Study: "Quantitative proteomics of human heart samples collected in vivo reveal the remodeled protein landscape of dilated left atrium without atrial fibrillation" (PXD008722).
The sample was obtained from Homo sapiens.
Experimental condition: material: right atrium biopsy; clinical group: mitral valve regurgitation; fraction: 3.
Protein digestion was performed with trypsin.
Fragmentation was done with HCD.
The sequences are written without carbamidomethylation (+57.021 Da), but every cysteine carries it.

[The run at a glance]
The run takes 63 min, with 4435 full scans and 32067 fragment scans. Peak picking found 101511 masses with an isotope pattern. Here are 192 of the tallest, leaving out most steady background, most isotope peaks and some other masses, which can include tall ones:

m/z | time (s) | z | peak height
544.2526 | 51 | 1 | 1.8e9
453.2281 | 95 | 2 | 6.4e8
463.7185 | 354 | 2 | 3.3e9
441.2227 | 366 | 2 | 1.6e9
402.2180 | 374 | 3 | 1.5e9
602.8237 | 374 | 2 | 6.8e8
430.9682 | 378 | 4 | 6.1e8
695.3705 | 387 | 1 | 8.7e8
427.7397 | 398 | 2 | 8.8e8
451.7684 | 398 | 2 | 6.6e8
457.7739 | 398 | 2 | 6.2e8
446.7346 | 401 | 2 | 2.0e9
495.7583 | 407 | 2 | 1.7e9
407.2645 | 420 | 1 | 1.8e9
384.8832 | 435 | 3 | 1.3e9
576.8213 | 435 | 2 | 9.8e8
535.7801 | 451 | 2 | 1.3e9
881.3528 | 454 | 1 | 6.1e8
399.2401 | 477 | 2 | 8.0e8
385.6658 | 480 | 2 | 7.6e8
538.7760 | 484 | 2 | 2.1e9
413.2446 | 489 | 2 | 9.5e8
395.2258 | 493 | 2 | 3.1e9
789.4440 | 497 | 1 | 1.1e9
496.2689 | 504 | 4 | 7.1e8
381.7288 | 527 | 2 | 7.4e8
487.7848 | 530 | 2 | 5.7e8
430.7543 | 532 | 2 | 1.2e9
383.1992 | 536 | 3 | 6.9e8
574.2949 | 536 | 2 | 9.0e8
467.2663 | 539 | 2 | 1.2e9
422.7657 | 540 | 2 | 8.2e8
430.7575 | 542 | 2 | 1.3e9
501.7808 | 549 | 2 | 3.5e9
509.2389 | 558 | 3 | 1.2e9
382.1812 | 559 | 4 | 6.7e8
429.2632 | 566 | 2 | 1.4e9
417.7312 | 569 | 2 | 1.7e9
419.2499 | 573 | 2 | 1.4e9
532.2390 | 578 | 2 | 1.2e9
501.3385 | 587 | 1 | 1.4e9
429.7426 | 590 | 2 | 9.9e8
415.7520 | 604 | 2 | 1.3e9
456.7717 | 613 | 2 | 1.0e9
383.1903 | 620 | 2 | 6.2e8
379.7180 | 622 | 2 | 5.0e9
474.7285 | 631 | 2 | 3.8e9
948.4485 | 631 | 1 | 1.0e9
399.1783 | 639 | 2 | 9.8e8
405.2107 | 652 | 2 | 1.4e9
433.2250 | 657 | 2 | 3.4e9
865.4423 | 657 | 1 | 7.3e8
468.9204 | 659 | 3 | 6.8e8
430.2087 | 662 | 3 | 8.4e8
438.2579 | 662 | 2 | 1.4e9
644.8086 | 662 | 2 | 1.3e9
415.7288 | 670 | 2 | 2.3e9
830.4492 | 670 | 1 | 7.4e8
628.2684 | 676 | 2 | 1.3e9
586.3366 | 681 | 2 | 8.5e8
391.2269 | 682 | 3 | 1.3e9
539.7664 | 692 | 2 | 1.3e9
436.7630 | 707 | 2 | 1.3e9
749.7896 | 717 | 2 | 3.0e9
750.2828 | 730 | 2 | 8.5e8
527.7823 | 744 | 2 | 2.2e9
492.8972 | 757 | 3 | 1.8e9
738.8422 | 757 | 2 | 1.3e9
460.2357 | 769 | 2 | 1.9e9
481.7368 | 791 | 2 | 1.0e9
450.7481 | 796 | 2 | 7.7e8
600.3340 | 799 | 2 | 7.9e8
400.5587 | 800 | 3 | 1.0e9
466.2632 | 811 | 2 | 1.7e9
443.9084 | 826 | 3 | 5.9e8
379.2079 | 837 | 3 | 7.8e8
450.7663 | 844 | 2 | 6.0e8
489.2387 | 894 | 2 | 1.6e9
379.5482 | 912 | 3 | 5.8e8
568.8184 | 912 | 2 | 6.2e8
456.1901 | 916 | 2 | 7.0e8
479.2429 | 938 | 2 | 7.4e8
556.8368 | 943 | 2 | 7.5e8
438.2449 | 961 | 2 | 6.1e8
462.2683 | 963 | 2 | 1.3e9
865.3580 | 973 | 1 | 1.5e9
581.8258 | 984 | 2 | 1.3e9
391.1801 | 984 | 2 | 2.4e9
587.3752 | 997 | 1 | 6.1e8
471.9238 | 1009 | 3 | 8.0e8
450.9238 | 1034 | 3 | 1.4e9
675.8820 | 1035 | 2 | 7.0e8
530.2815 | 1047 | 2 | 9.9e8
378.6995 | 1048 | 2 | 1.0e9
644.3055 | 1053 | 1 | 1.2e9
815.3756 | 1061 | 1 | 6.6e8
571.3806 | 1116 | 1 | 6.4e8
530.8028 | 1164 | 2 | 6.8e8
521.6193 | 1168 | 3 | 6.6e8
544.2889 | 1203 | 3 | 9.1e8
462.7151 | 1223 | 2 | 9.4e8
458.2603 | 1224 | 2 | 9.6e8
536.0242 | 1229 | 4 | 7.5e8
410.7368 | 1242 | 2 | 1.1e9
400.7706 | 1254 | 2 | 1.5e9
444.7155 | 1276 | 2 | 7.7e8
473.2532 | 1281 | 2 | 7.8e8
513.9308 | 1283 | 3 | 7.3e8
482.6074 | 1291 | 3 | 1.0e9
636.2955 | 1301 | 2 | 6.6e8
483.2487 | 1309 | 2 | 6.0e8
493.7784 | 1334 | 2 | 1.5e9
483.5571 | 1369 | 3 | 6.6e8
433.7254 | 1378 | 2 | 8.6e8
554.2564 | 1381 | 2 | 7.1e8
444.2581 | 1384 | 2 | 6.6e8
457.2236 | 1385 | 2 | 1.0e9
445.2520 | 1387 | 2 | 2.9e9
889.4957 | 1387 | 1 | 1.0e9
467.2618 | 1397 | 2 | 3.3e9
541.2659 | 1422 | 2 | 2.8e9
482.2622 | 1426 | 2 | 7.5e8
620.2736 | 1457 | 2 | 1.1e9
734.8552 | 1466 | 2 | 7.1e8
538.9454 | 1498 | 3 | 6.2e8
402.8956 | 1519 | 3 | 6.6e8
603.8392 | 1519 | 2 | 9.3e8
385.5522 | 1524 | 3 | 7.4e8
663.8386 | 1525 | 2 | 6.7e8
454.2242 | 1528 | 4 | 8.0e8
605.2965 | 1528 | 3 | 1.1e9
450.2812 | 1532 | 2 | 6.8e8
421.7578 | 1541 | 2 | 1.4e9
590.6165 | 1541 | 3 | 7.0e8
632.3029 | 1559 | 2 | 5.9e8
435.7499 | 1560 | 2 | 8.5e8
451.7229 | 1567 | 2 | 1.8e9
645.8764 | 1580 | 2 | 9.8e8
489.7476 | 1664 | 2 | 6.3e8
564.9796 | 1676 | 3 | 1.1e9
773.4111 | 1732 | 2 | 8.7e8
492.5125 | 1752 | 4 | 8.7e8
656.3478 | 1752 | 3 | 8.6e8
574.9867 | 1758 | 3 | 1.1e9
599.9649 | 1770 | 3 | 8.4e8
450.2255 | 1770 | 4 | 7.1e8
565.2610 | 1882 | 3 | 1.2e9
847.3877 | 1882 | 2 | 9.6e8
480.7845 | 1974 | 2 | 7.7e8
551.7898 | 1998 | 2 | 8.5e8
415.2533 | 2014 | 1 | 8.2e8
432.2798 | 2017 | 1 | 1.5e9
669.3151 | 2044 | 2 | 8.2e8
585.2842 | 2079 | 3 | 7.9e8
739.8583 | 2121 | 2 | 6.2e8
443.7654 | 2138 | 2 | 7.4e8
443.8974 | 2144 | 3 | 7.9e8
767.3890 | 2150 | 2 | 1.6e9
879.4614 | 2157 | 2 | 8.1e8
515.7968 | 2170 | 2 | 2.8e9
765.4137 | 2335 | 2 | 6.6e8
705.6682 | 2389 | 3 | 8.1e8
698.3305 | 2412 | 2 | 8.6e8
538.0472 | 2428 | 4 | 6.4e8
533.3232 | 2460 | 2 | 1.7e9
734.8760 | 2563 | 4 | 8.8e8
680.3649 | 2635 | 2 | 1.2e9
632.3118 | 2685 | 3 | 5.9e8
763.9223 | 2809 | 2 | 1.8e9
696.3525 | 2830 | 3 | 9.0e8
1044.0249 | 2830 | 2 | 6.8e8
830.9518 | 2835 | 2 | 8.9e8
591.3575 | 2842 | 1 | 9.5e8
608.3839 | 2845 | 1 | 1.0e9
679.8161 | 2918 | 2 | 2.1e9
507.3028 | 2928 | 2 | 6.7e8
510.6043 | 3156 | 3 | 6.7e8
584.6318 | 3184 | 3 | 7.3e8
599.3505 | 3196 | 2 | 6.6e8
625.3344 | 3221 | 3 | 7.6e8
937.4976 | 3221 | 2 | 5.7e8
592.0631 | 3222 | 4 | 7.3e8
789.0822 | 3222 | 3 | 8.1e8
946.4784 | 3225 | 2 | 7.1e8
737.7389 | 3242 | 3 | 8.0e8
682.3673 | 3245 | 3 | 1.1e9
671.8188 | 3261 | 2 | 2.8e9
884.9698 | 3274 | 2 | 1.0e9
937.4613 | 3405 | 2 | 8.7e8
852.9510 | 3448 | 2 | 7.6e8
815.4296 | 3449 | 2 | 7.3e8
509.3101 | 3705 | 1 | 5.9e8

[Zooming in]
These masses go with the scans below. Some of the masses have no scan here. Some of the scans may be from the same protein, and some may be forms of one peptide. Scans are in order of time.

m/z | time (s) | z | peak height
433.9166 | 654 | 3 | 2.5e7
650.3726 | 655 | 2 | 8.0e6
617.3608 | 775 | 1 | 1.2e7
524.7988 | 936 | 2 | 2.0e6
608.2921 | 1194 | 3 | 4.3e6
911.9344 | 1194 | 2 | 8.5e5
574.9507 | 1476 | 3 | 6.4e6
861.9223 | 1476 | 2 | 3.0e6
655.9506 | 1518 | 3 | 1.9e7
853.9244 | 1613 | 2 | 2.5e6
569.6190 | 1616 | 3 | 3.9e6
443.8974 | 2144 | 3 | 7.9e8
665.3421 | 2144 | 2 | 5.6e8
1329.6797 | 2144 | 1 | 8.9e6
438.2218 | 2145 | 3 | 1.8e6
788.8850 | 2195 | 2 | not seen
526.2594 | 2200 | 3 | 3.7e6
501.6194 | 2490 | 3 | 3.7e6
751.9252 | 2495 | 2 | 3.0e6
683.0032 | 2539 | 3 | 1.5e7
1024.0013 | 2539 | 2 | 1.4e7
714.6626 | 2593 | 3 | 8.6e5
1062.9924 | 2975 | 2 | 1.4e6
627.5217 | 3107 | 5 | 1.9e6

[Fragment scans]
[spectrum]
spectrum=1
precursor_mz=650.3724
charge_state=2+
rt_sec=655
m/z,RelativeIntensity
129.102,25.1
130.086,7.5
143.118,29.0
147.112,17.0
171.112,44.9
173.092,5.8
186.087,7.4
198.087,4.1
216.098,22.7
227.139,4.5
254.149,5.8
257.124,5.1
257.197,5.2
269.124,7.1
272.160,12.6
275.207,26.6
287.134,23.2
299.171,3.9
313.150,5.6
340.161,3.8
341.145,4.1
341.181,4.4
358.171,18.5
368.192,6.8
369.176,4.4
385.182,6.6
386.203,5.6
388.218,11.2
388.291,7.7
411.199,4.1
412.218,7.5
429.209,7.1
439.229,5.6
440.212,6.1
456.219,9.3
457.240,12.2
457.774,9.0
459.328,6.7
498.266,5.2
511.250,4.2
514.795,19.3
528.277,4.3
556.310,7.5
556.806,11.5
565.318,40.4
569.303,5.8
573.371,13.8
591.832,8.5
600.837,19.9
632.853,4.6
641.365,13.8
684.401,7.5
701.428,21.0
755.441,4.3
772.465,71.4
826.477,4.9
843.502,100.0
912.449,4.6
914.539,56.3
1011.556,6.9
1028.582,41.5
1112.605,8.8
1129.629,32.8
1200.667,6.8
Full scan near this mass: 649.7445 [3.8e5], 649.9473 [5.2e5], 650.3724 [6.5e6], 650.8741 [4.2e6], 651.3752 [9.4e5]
Ranking:
  VATNAAAQNAIKK (very high, 99%)
Explained peaks: y8 (843.50), y7 (772.47), y9 (914.54), b2 (171.11), y10 (1028.58), y11^2 (565.32), y11 (1129.63), a2 (143.12), y2 (275.21), y1-H2O (129.10), int(ATN) (287.13), int(TN) (216.10), y6 (701.43), y12^2 (600.84), y10^2 (514.80), int(ATNA) (358.17), y1 (147.11), y5 (573.37), precursor-H2O^2 (641.37), b3 (272.16), b5 (457.24), y11-NH3^2 (556.81), y9^2 (457.77), y11-NH3 (1112.61), y12-H2O^2 (591.83), y3 (388.29), y11-H2O^2 (556.31), y1-NH3 (130.09), y6-NH3 (684.40), int(NA) (186.09), int(ATN-H2O) (269.12), y10-NH3 (1011.56), b4-H2O (368.19), y12 (1200.67), y4 (459.33), int(AAQN) (385.18), b5-NH3 (440.21), int(AT) (173.09), b3-H2O (254.15), b5-H2O (439.23), b4 (386.20), y2-H2O (257.20), int(NAA) (257.12), y8-NH3 (826.48), b10 (912.45), b4-NH3 (369.18), b6 (528.28), y7-NH3 (755.44), b6-NH3 (511.25), int(TN-H2O) (198.09), int(NAI) (299.17)

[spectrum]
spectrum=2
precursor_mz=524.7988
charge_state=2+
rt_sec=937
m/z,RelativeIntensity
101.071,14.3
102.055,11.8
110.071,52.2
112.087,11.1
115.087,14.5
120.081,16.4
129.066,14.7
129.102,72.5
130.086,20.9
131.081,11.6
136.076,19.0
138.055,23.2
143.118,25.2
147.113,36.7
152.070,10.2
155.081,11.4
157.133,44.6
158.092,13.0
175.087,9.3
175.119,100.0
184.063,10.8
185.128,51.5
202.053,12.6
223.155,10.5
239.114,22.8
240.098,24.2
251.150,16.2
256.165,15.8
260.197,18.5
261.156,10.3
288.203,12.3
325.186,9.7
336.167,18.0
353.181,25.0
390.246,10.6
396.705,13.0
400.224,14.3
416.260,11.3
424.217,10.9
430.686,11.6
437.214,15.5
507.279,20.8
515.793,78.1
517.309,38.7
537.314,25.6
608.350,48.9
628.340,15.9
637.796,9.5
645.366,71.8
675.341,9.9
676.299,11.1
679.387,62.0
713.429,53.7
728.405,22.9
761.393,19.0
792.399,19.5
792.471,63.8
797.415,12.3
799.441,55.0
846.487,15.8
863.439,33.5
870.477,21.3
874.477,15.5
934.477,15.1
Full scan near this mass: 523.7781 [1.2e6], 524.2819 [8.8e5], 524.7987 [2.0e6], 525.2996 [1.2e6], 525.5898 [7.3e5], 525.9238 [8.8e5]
Ranking:
  QQLAAFSKR (very high, 99%)
Explained peaks: y1 (175.12), precursor-H2O^2 (515.79), y7 (792.47), y6 (679.39), y5 (608.35), y4 (537.31), b3-NH3 (353.18), b2-NH3 (240.10), b2-H2O (239.11), Imm-F (120.08), a8 (846.49), int(LAA) (256.17), b8 (874.48), a1 (101.07), y1-NH3 (158.09), Imm-R-NH3 (112.09), b4-NH3 (424.22), y3 (390.25)

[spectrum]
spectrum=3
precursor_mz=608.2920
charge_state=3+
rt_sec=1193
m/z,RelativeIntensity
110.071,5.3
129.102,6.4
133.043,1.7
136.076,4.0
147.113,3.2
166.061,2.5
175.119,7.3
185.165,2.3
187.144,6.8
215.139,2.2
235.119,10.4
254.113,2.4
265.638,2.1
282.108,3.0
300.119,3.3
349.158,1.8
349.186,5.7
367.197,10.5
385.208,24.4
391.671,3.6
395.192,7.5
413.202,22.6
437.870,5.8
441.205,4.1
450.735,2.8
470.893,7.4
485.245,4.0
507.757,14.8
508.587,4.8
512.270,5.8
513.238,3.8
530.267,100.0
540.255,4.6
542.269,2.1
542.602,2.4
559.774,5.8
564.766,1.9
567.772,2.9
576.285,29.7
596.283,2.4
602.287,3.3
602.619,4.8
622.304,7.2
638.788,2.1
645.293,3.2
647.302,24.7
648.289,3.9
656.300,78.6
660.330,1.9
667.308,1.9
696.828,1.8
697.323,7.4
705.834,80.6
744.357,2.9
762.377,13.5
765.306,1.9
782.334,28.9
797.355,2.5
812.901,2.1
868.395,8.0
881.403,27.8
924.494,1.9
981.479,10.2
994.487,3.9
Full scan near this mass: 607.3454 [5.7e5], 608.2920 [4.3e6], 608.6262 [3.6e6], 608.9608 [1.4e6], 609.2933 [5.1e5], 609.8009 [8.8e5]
Ranking:
  [Gln->pyro-Glu]-QSTIVCHNRVDPNGSR (very high, 99%)
Explained peaks: y5 (530.27), y12^2 (705.83), y11^2 (656.30), y10^2 (576.29), b11^2 (647.30), a4 (385.21), b4 (413.20), y9^2 (507.76), y13^2 (762.38), b4-H2O (395.19), y12-NH3^2 (697.32), y1 (175.12), int(TI-CO) (187.14), b5 (512.27), Imm-H (110.07), y13^3 (508.59), precursor-NH3^3 (602.62), b9^2 (540.26), int(NRVD) (485.25), y5-NH3 (513.24), b3 (300.12), precursor-H2O^3 (602.29), y6 (645.29), b3-H2O (282.11), y7 (744.36), y10-NH3^2 (567.77), y8^2 (450.74), y14^3 M+1 (542.60), int(TI) (215.14), y14^2 (812.90), y14^3 (542.27), b11-NH3^2 (638.79), y5^2 (265.64), y12-H2O^2 (696.83), Imm-C(cam) (133.04)

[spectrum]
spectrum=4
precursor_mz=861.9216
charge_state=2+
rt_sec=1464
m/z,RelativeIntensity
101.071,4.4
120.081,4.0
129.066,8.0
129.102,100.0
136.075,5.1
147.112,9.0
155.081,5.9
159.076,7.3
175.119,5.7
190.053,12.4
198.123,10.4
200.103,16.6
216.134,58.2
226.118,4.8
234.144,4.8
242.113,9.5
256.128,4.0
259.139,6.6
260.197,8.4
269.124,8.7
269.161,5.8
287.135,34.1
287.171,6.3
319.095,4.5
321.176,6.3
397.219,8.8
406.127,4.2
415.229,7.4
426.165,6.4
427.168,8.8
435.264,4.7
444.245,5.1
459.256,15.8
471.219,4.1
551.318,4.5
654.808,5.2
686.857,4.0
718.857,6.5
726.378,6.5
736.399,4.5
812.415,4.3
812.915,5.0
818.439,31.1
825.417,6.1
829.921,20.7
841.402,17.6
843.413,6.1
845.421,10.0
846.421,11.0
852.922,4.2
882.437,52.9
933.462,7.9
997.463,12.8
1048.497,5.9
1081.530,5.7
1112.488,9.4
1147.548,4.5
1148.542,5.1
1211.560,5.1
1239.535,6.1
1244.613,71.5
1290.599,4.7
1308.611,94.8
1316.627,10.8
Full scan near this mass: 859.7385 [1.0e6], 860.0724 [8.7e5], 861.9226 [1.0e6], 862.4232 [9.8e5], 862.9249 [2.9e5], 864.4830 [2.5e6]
Ranking:
  GAASKPVDDPSM[Oxidation]YQLK (very high, 99%)
Explained peaks: y1-H2O (129.10), y11 (1308.61), y11-CH4SO (1244.61), y7 (882.44), b4 (287.14), y7-CH4SO (818.44), precursor-CH4SO^2 (829.92), b9 (841.40), b3 (200.10), y8 (997.46), y9 (1112.49), y1 (147.11), b5-H2O (397.22), b4-H2O (269.12), y2 (260.20), b2 (129.07), y8-CH4SO (933.46), b5 (415.23), a4 (259.14), b8 (726.38), y12^2 (718.86), int(ASK) (287.17), y9-CH4SO (1048.50), int(ASK-H2O) (269.16), y11^2 (654.81), Imm-Y (136.08), y10 (1211.56), y11-H2O (1290.60), y4 (551.32), a2 (101.07), precursor-H2O^2 (852.92), y12-CH4SO^2 (686.86)

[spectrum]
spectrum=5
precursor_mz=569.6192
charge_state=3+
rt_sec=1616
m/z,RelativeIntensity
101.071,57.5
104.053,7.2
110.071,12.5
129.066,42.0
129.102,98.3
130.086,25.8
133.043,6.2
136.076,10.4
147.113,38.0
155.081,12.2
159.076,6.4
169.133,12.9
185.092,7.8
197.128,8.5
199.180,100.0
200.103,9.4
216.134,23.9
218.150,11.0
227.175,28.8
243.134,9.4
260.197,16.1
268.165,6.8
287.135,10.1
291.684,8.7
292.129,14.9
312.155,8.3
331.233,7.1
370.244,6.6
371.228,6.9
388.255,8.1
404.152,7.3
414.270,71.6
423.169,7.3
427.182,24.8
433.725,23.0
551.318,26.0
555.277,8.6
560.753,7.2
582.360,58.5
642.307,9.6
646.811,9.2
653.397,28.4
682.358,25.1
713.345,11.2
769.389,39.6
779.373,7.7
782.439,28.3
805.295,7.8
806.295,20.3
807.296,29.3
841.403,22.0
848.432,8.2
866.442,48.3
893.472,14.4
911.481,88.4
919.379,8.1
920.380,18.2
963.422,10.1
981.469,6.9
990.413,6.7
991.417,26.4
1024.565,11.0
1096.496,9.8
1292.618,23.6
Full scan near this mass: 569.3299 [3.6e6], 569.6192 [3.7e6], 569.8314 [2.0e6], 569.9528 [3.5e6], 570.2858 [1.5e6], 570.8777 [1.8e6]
Relative to scan 4, the neutral mass is about 15.99 Da lighter. Shared peaks include that scan's b2, b3, b4, b9, y1, y2 and y4. Moved by the same mass, divided by the ion's charge: scan 4's y7 to 866.44, y8 to 981.47, y9 to 1096.50, y11 to 1292.62, y11^2 to 646.81.
Ranking:
  GAASKPVDDPSMYQLK (very high, 99%)
Explained peaks: y1-H2O (129.10), a2 (101.07), y7 (866.44), b2 (129.07), y6 (769.39), y1 (147.11), y4 (551.32), y1-NH3 (130.09), y5 (682.36), int(PVDD) (427.18), y11 (1292.62), y7^2 (433.73), b9 (841.40), y2 (260.20), Imm-Y (136.08), b4 (287.14), y9 (1096.50), b3 (200.10), y11^2 (646.81), int(PVD) (312.16), y7-H2O (848.43), y3 (388.26), int(MYQ) (423.17), Imm-M (104.05), y3-NH3 (371.23), y8 (981.47), y3-H2O (370.24)
Probable co-eluting peptide: IIEEAPAPGIK, 2+, precursor 569.33. Ions: b2 (227.18), y4 (414.27), y6 (582.36), y7 (653.40), y8 (782.44), y9 (911.48), y10 (1024.57)

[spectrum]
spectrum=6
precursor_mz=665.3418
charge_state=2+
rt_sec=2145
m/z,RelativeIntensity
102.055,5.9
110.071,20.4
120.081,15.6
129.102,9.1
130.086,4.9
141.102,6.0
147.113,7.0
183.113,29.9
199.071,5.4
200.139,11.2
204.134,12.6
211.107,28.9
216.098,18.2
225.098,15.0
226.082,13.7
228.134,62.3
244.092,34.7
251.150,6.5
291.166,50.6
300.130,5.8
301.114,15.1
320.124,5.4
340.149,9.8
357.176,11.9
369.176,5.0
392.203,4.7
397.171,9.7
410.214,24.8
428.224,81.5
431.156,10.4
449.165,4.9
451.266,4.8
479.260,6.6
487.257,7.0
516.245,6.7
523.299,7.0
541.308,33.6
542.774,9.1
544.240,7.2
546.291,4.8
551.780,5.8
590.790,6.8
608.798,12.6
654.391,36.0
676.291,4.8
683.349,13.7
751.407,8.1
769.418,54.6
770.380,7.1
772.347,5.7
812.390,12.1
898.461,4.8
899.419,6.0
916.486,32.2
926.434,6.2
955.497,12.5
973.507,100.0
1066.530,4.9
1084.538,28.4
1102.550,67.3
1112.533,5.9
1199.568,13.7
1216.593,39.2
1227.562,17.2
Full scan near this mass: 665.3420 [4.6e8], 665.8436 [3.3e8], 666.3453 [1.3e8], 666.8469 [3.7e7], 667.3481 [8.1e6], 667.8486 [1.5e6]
Ranking:
  INEGFDLLHSGK (very high, 99%)
Explained peaks: y9 (973.51), y4 (428.22), y10 (1102.55), b2 (228.13), y7 (769.42), y3 (291.17), y11 (1216.59), y6 (654.39), int(NE) (244.09), y5 (541.31), y8 (916.49), b2-NH3 (211.11), y10-H2O (1084.54), y4-H2O (410.21), Imm-H (110.07), int(NE-CO) (216.10), Imm-F (120.08), int(NEG) (301.11), int(HS) (225.10), int(NE-H2O) (226.08), y11-NH3 (1199.57), y2 (204.13), y11^2 (608.80), y9-H2O (955.50), b3 (357.18), a2 (200.14), b3-NH3 (340.15), b4-NH3 (397.17), y10-H2O^2 (542.77), y1-H2O (129.10), y7-H2O (751.41), b5-NH3 (544.24), y5-H2O (523.30), y1 (147.11), y9^2 (487.26), int(DLLH) (479.26), int(LH) (251.15), Imm-E (102.06), y10^2 (551.78), b7-NH3 (772.35), int(GFD) (320.12), int(EGFD) (449.17), y1-NH3 (130.09), b6 (676.29), int(LLHS) (451.27)

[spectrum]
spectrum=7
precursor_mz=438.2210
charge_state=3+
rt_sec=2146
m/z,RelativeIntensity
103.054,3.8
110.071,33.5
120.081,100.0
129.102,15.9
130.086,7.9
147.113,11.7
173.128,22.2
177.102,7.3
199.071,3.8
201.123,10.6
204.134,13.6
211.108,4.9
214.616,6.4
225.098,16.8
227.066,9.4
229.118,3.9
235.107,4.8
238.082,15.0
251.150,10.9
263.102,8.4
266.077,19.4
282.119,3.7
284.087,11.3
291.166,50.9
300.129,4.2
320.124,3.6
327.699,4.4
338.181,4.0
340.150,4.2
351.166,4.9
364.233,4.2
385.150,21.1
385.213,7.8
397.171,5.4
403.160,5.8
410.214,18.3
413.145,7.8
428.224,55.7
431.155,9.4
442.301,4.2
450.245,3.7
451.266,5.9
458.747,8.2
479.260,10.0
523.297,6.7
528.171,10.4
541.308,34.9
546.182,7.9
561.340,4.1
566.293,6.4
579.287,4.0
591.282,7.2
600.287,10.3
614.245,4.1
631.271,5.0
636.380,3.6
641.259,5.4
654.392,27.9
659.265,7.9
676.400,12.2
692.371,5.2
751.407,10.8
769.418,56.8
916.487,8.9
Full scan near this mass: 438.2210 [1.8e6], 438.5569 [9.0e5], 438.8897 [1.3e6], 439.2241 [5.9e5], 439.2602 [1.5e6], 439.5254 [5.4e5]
Against scan 6, the neutral mass is about 17.03 Da lighter. Recurring here: scan 6's y1, y2, y3, y4, y5, y6, y7 and y8. Moved by the same mass, divided by the ion's charge: that scan's b2 to 211.11, b3 to 340.15, b6 to 659.27, y11^2 to 600.29.
Ranking:
  IN[Ammonia-loss]EGFDLLHSGK (moderate, 75%)
  none of these (very low, 25%)
Explained peaks: Imm-F (120.08), y7 (769.42), y4 (428.22), y3 (291.17), y5 (541.31), Imm-H (110.07), y6 (654.39), int(N[Ammonia-loss]EG-H2O) (266.08), y4-H2O (410.21), int(HS) (225.10), y1-H2O (129.10), y2 (204.13), y1 (147.11), int(N[Ammonia-loss]EG) (284.09), int(LH) (251.15), y7-H2O (751.41), int(DL-CO) (201.12), y11^2 (600.29), int(DLLH) (479.26), int(N[Ammonia-loss]E) (227.07), int(N[Ammonia-loss]EGF) (431.16), y8 (916.49), int(FD) (263.10), y8^2 (458.75), b6 (659.27), y1-NH3 (130.09), y7^2 (385.21), y11-H2O^2 (591.28), y5-H2O (523.30), y4^2 (214.62), int(LLHS) (451.27), b6-H2O (641.26), b4 (397.17), a6 (631.27), b2 (211.11), int(FD-CO) (235.11), y6^2 (327.70), b3 (340.15), int(LLH) (364.23), int(LHS) (338.18), int(DL) (229.12), int(N[Ammonia-loss]E-CO) (199.07), int(HSG) (282.12), y6-H2O (636.38), int(GFD) (320.12)

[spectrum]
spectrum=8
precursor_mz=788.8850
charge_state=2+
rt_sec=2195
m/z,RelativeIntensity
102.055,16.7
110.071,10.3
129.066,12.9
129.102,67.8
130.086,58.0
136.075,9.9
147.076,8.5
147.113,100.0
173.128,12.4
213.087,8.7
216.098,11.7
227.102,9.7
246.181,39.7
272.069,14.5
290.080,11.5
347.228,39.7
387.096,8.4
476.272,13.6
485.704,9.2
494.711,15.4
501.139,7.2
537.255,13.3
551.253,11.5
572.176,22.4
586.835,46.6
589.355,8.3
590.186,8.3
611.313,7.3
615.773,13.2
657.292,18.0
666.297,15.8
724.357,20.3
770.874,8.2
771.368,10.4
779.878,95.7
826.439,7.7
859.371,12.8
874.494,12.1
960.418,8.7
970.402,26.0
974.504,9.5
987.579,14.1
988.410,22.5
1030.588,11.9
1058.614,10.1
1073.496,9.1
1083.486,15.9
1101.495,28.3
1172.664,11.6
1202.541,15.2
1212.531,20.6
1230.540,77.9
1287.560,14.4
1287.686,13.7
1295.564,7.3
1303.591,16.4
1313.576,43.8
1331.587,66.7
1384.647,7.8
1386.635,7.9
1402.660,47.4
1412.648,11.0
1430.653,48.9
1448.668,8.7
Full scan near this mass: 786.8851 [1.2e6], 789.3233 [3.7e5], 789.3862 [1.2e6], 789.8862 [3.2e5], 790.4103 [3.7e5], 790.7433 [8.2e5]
Ranking:
  ECDNALRELETVK (very high, 99%)
Explained peaks: y1 (147.11), precursor-H2O^2 (779.88), b10 (1230.54), y1-H2O (129.10), b11 (1331.59), y1-NH3 (130.09), b12 (1430.65), a12 (1402.66), y10^2 (586.84), b11-H2O (1313.58), y3 (347.23), y2 (246.18), b9 (1101.50), b8-H2O (970.40), b8 (988.41), b5-H2O (572.18), b10-H2O (1212.53), y12^2 (724.36), b11-H2O^2 (657.29), a1 (102.06), a11 (1303.59), b9-H2O (1083.49), b11^2 (666.30), b8^2 (494.71), a10 (1202.54), b2-H2O (272.07), y8 (987.58), y11 (1287.69), y4 (476.27), b10^2 (615.77), b7 (859.37), y7 (874.49), y10 (1172.66), b9^2 (551.25), b2 (290.08), b12-H2O (1412.65), y9 (1058.61), b8-H2O^2 (485.70), a9 (1073.50), a8 (960.42), b3-H2O (387.10), y5 (589.36), b5 (590.19), b4-H2O (501.14)

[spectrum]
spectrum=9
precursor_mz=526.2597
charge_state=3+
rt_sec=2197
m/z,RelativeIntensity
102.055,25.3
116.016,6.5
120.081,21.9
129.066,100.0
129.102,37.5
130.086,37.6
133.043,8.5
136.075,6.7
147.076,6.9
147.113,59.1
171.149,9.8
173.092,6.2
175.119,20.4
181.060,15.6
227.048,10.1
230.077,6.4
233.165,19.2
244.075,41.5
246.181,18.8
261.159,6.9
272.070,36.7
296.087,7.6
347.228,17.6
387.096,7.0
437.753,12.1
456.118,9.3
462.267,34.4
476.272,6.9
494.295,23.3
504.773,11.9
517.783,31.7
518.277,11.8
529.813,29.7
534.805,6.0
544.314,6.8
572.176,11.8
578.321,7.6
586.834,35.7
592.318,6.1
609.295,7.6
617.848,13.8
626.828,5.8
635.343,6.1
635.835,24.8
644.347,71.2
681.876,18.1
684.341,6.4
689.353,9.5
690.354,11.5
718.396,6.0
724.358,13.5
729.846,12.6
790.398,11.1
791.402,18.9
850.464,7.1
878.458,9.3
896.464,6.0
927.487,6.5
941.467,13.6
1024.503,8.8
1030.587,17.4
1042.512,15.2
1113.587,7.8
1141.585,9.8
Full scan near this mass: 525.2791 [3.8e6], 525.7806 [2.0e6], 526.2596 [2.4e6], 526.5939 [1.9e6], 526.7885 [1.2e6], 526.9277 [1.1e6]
Same neutral mass as scan 8, in a different charge state and at about the same time. Recurring here: scan 8's y1, y2, y3, y4, y10^2 and y12^2.
Ranking:
  ECDNALRELETVK (very high, 99%)
Explained peaks: y11^2 (644.35), y1 (147.11), y1-NH3 (130.09), y1-H2O (129.10), b2-H2O (272.07), y10^2 (586.83), y9^2 (529.81), a1 (102.06), y11-NH3^2 (635.84), y8^2 (494.30), y2 (246.18), y3 (347.23), y12^2 (724.36), y7^2 (437.75), b5-H2O (572.18), Imm-C(cam) (133.04), y10-NH3^2 (578.32), b3-H2O (387.10), y4 (476.27), int(DN) (230.08), y11-H2O^2 (635.34), y6 (718.40)

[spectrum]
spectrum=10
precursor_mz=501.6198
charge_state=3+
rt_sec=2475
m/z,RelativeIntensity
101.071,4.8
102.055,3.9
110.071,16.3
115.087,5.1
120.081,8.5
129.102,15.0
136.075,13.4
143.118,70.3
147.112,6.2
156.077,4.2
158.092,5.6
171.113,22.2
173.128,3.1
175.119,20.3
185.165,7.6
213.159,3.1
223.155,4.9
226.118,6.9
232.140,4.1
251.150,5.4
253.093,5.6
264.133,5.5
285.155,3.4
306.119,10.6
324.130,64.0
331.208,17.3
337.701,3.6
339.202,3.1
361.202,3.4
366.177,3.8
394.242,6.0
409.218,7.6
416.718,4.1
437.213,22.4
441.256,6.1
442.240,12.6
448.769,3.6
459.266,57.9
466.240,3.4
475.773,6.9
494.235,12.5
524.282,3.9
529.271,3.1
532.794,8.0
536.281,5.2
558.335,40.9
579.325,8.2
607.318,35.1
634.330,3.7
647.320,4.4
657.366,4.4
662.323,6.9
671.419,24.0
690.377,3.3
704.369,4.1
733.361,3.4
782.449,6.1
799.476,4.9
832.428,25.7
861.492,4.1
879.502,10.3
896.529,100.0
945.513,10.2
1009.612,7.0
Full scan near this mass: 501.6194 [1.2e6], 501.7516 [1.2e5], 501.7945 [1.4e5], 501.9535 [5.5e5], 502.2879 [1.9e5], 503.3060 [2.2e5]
Ranking:
  AVADHIPQLVQGVR (very high, 99%)
Explained peaks: y8 (896.53), a2 (143.12), int(ADH) (324.13), y4 (459.27), y5 (558.34), b6 (607.32), b8 (832.43), y6 (671.42), int(ADHI) (437.21), b2 (171.11), y1 (175.12), y3 (331.21), Imm-H (110.07), y4-NH3 (442.24), b5 (494.24), y8-NH3 (879.50), b9 (945.51), a6 (579.33), int(LV-CO) (185.17), y9 (1009.61), int(PQ) (226.12), y4-H2O (441.26), y7-NH3 (782.45), y1-NH3 (158.09), int(DH) (253.09), int(HI) (251.15), int(HI-CO) (223.16), y7 (799.48), Imm-Q (101.07), b7 (704.37), b8^2 (416.72), int(DHI) (366.18), y8^2 (448.77), int(VQG) (285.16), a5 (466.24), int(LV) (213.16), int(IPQ) (339.20)

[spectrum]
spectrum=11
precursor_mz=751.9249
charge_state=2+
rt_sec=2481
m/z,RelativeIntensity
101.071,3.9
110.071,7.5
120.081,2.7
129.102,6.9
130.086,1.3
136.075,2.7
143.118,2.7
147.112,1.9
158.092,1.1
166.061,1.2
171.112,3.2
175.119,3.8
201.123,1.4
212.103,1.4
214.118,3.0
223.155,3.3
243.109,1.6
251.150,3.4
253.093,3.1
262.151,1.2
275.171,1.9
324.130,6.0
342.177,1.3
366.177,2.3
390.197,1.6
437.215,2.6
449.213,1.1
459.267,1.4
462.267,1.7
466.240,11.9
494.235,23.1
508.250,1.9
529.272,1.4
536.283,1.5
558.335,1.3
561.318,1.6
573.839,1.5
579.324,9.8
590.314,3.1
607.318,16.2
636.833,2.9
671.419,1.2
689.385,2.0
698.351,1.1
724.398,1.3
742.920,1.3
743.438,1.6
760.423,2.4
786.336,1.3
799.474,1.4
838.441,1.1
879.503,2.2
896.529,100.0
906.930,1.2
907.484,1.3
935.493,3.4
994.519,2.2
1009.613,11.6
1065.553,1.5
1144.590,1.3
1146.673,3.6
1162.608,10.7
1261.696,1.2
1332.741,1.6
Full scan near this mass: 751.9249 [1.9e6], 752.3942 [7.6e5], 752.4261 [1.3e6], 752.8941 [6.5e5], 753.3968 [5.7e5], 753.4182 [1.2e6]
Same neutral mass as scan 10, in a different charge state and at about the same time. Shared peaks include scan 10's b6, y1, y4, y5, y6, y7, y8 and y9.
Ranking:
  AVADHIPQLVQGVR (very high, 99%)
Explained peaks: y8 (896.53), b5 (494.24), b6 (607.32), a5 (466.24), y9 (1009.61), a6 (579.32), Imm-H (110.07), int(ADH) (324.13), Imm-Q (101.07), y1 (175.12), y10 (1146.67), int(HI) (251.15), int(HI-CO) (223.16), b2 (171.11), int(DH) (253.09), a2 (143.12), int(ADHI) (437.22), int(DHI) (366.18), y8-NH3 (879.50), y12 (1332.74), y10^2 (573.84), y4 (459.27), y7 (799.47), precursor-H2O^2 (742.92), y5 (558.34), y6 (671.42), y11 (1261.70), y1-NH3 (158.09)

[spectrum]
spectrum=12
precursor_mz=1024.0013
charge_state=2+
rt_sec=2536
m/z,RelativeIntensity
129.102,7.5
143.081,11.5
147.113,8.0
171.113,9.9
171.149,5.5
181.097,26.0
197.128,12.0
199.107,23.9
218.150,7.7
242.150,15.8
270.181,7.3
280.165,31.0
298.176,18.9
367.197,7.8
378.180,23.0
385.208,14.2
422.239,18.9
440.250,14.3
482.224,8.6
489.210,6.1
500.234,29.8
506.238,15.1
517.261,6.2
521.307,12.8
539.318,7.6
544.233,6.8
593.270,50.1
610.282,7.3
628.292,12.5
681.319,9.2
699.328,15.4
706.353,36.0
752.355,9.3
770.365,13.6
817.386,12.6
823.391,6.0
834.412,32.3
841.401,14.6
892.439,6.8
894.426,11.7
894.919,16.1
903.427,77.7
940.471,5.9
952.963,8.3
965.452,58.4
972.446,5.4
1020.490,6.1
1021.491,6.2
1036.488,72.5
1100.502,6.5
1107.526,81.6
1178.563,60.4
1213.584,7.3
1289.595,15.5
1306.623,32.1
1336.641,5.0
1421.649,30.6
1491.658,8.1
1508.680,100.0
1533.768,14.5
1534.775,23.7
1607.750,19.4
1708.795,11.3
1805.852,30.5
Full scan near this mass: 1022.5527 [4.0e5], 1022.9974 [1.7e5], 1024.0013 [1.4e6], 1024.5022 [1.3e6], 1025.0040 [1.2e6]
Ranking:
  AAVPTVSDQAAAMQLSQCAK (very high, 99%)
Explained peaks: y14 (1508.68), y10 (1107.53), y17^2 (903.43), y9 (1036.49), y11 (1178.56), y8 (965.45), y5 (593.27), y6 (706.35), y7 (834.41), y12 (1306.62), int(VPT-H2O) (280.17), y13 (1421.65), y17 (1805.85), int(PTVSD) (500.23), int(PT-H2O) (181.10), int(PT) (199.11), y3 (378.18), y15 (1607.75), b5-H2O (422.24), int(VPT) (298.18), y17-NH3^2 (894.92), b3 (242.15), y12-NH3 (1289.60), y4 (506.24), b5 (440.25), int(PTVS) (385.21), b6-H2O (521.31), y7-NH3 (817.39), int(PTVSDQ) (628.29), int(VP) (197.13), y17-H2O^2 (894.43), b2 (143.08), y16 (1708.80), int(AV) (171.11), y18^2 (952.96), y14-NH3 (1491.66), y1 (147.11), y2 (218.15), b6 (539.32), y1-H2O (129.10), b13 (1213.58), y4-NH3 (489.21), b10 (940.47)

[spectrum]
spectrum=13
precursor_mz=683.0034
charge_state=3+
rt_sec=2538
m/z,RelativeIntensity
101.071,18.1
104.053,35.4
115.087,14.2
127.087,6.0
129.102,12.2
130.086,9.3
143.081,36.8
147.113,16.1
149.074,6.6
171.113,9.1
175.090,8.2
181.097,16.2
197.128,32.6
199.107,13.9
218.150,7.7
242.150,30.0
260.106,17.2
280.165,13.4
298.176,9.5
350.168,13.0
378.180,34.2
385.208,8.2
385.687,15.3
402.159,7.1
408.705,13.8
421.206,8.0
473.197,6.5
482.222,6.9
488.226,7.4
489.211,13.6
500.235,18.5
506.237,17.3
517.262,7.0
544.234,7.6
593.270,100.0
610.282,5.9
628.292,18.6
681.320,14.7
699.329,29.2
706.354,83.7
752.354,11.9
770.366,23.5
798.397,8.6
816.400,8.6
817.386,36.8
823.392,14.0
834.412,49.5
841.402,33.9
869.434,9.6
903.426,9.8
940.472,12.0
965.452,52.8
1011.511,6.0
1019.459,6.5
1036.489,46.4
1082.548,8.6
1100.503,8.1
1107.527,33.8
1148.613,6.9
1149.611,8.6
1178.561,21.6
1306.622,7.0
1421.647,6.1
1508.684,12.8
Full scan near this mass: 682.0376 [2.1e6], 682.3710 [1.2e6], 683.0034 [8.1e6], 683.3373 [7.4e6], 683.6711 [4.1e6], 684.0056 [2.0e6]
Same neutral mass as scan 12, at another charge and at about the same time. Shared peaks include that scan's y8, y9, y10, y11, y12, y13, y14 and y17^2.
Ranking:
  AAVPTVSDQAAAMQLSQCAK (very high, 99%)
Explained peaks: y5 (593.27), y6 (706.35), y8 (965.45), y7 (834.41), y9 (1036.49), y7-NH3 (817.39), b2 (143.08), Imm-M (104.05), y3 (378.18), y10 (1107.53), int(VP) (197.13), b3 (242.15), y11 (1178.56), int(PTVSDQ) (628.29), int(PTVSD) (500.24), Imm-Q (101.07), y4 (506.24), int(MQ) (260.11), int(PT-H2O) (181.10), y1 (147.11), a2 (115.09), int(PT) (199.11), y7-H2O^2 (408.71), y4-NH3 (489.21), int(VPT-H2O) (280.17), y14 (1508.68), y1-H2O (129.10), b10 (940.47), y17^2 (903.43), b9 (869.43), int(VPT) (298.18), y1-NH3 (130.09), int(AV) (171.11), y7-H2O (816.40), b12 (1082.55), int(PTVS) (385.21), y2 (218.15), y4-H2O (488.23), int(SDQA) (402.16), y12 (1306.62), y9-NH3 (1019.46), y13 (1421.65), b11 (1011.51)

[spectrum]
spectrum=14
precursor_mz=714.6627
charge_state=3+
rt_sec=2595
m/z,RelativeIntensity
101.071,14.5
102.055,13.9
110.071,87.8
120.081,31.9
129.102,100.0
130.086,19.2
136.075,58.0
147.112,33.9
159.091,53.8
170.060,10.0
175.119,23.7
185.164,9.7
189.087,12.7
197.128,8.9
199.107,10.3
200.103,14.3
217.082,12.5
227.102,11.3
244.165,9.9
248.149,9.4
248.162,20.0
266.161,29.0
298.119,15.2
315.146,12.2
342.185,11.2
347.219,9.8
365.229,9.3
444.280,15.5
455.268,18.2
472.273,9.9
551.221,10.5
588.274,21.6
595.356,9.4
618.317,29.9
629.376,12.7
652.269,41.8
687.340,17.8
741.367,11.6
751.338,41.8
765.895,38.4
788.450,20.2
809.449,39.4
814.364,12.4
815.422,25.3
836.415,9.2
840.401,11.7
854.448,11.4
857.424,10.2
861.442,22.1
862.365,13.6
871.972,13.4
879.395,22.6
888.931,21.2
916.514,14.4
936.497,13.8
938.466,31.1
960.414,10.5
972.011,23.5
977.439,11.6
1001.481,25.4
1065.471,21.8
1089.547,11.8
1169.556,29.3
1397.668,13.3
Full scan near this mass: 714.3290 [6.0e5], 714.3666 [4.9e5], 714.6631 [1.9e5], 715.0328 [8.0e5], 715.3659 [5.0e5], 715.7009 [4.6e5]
Ranking:
  QIANSQDGYVWQVTDM[Oxidation]NR selected as M+1 (high, 90%)
Explained peaks: Imm-Y (136.08), Imm-W (159.09), y5 (652.27), y6 (751.34), y8-CH4SO (1001.48), y1 (175.12), y7 (879.40), y8 (1065.47), y5-CH4SO (588.27), y6-CH4SO (687.34), a1 (101.07), y7-NH3 (862.37), b8 (814.36), y4 (551.22)

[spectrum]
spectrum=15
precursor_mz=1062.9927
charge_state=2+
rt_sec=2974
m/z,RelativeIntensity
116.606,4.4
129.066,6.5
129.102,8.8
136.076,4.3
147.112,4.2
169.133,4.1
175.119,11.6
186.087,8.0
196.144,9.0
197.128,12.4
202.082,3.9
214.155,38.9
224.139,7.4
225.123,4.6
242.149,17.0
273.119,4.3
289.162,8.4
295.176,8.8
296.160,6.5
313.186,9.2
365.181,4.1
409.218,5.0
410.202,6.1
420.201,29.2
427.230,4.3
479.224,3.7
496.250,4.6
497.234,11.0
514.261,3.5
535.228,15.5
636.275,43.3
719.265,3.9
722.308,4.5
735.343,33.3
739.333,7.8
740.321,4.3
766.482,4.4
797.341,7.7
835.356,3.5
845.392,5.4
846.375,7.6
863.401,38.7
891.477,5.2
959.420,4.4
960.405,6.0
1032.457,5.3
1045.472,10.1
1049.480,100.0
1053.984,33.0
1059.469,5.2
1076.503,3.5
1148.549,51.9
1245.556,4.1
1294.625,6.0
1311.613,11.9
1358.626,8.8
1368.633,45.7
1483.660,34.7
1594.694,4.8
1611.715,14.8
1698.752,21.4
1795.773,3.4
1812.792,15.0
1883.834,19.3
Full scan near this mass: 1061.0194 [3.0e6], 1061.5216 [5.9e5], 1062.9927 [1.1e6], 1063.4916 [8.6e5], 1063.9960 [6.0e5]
Ranking:
  QIANSQDGYVWQVTDMNR (very high, 99%)
Explained peaks: y8 (1049.48), y9 (1148.55), y11 (1368.63), y5 (636.28), a2 (214.16), y7 (863.40), y12 (1483.66), y6 (735.34), precursor-H2O^2 (1053.98), y3 (420.20), y14 (1698.75), y16 (1883.83), b2 (242.15), y4 (535.23), y15 (1812.79), y13 (1611.72), y10 (1311.61), y1 (175.12), b5-NH3 (497.23), b3 (313.19), b3-H2O (295.18), y2 (289.16), int(AN) (186.09), b7-H2O (739.33), b8-NH3 (797.34), y7-NH3 (846.38), b2-H2O (224.14), b3-NH3 (296.16), b4-NH3 (410.20), b9-NH3 (960.41), y7-H2O (845.39), y8-NH3 (1032.46), b10-NH3 (1059.47), b4-H2O (409.22), y13-NH3 (1594.69), b5-H2O (496.25), b2-NH3 (225.12), b9-H2O (959.42), b4 (427.23), Imm-Y (136.08), int(ANS) (273.12), b7-NH3 (740.32), b11-NH3 (1245.56), int(NS) (202.08), b5 (514.26), b10 (1076.50), y15-NH3 (1795.77)

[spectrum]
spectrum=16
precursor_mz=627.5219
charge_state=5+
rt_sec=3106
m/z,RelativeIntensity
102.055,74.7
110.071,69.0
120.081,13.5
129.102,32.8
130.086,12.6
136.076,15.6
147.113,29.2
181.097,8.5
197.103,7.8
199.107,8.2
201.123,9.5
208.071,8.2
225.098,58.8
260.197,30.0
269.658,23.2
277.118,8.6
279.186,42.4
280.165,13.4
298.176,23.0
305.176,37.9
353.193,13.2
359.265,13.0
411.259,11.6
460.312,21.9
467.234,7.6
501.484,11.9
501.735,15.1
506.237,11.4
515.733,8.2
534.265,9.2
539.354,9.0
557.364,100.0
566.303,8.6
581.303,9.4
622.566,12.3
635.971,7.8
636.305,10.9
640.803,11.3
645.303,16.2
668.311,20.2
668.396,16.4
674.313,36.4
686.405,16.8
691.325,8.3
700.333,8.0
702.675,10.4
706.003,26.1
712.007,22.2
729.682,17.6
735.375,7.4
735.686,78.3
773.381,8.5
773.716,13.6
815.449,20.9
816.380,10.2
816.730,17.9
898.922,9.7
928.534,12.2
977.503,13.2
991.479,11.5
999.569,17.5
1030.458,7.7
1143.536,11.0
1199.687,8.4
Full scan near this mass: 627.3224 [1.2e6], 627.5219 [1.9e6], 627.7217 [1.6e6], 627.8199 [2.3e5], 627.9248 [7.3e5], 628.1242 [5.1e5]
Ranking:
  SHKNVADDYIHTAACLHSLALEEPTVIK selected as M+1 (very high, 99%)
Explained peaks: y5 (557.36), b20^3 (735.69), Imm-E (102.06), Imm-H (110.07), b2 (225.10), y5^2 (279.19), b18^3 (674.31), y1-H2O (129.10), y2 (260.20), y1 (147.11), int(PTV) (298.18), b19^3 (712.01), y4 (460.31), y7 (815.45), y9 (999.57), y6 (686.41), y6-H2O (668.40), b17^3 (645.30), Imm-Y (136.08), b21^3 M+1 (773.72), int(PTV-H2O) (280.17), b3 (353.19), y3 (359.27), y1-NH3 (130.09), y8 (928.53), int(PTVI) (411.26), b11^2 (640.80), b10 (1143.54), b16^2 (898.92), int(SL) (201.12), y5-H2O (539.35), b5 (566.30), int(PT-H2O) (181.10), b21^3 (773.38), y11 (1199.69), b12^2 (691.33), b9^2 (515.73), int(PT) (199.11), a2 (197.10), b9 (1030.46), b4 (467.23)

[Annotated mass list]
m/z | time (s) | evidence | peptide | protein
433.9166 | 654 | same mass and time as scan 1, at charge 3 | VATNAAAQNAIKK | TLN2
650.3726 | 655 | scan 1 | VATNAAAQNAIKK | TLN2
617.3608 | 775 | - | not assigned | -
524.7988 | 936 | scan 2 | QQLAAFSKR | TLN2
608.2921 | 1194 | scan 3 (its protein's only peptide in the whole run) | [Gln->pyro-Glu]-QSTIVCHNRVDPNGSR | DDB1 (rests on one peptide)
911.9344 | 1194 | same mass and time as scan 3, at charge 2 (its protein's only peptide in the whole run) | [Gln->pyro-Glu]-QSTIVCHNRVDPNGSR | DDB1 (rests on one peptide)
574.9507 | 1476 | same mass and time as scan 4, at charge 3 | GAASKPVDDPSM[Oxidation]YQLK | TLN2
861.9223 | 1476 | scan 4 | GAASKPVDDPSM[Oxidation]YQLK | TLN2
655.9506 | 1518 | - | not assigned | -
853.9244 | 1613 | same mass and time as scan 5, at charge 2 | GAASKPVDDPSMYQLK | TLN2
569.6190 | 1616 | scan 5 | GAASKPVDDPSMYQLK | TLN2
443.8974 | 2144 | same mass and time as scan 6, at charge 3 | INEGFDLLHSGK | ADH1B (or a close relative)
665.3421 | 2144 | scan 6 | INEGFDLLHSGK | ADH1B (or a close relative)
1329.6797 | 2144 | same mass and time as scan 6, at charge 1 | INEGFDLLHSGK | ADH1B (or a close relative)
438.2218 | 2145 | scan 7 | IN[Ammonia-loss]EGFDLLHSGK (uncertain) | ADH1B (or a close relative), if the peptide is right
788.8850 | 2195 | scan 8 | ECDNALRELETVK | TLN2
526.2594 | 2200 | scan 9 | ECDNALRELETVK | TLN2
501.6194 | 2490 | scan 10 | AVADHIPQLVQGVR | TLN2
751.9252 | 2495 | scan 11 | AVADHIPQLVQGVR | TLN2
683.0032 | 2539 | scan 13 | AAVPTVSDQAAAMQLSQCAK | TLN2
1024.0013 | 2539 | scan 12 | AAVPTVSDQAAAMQLSQCAK | TLN2
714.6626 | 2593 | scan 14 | QIANSQDGYVWQVTDM[Oxidation]NR selected as M+1 | RO60
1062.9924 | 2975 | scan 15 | QIANSQDGYVWQVTDMNR | RO60
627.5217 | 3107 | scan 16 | SHKNVADDYIHTAACLHSLALEEPTVIK selected as M+1 | SNX5

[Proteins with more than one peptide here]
- Scans 1, 2, 4, 5, 8, 9, 10, 11, 12 and 13: 6 peptides of Talin-2 (TLN2, Q9Y4G6). These scans cover residues 902-914, 960-973, 1008-1027, 1364-1376, 2101-2116 and 2268-2276 of its 2542 residues.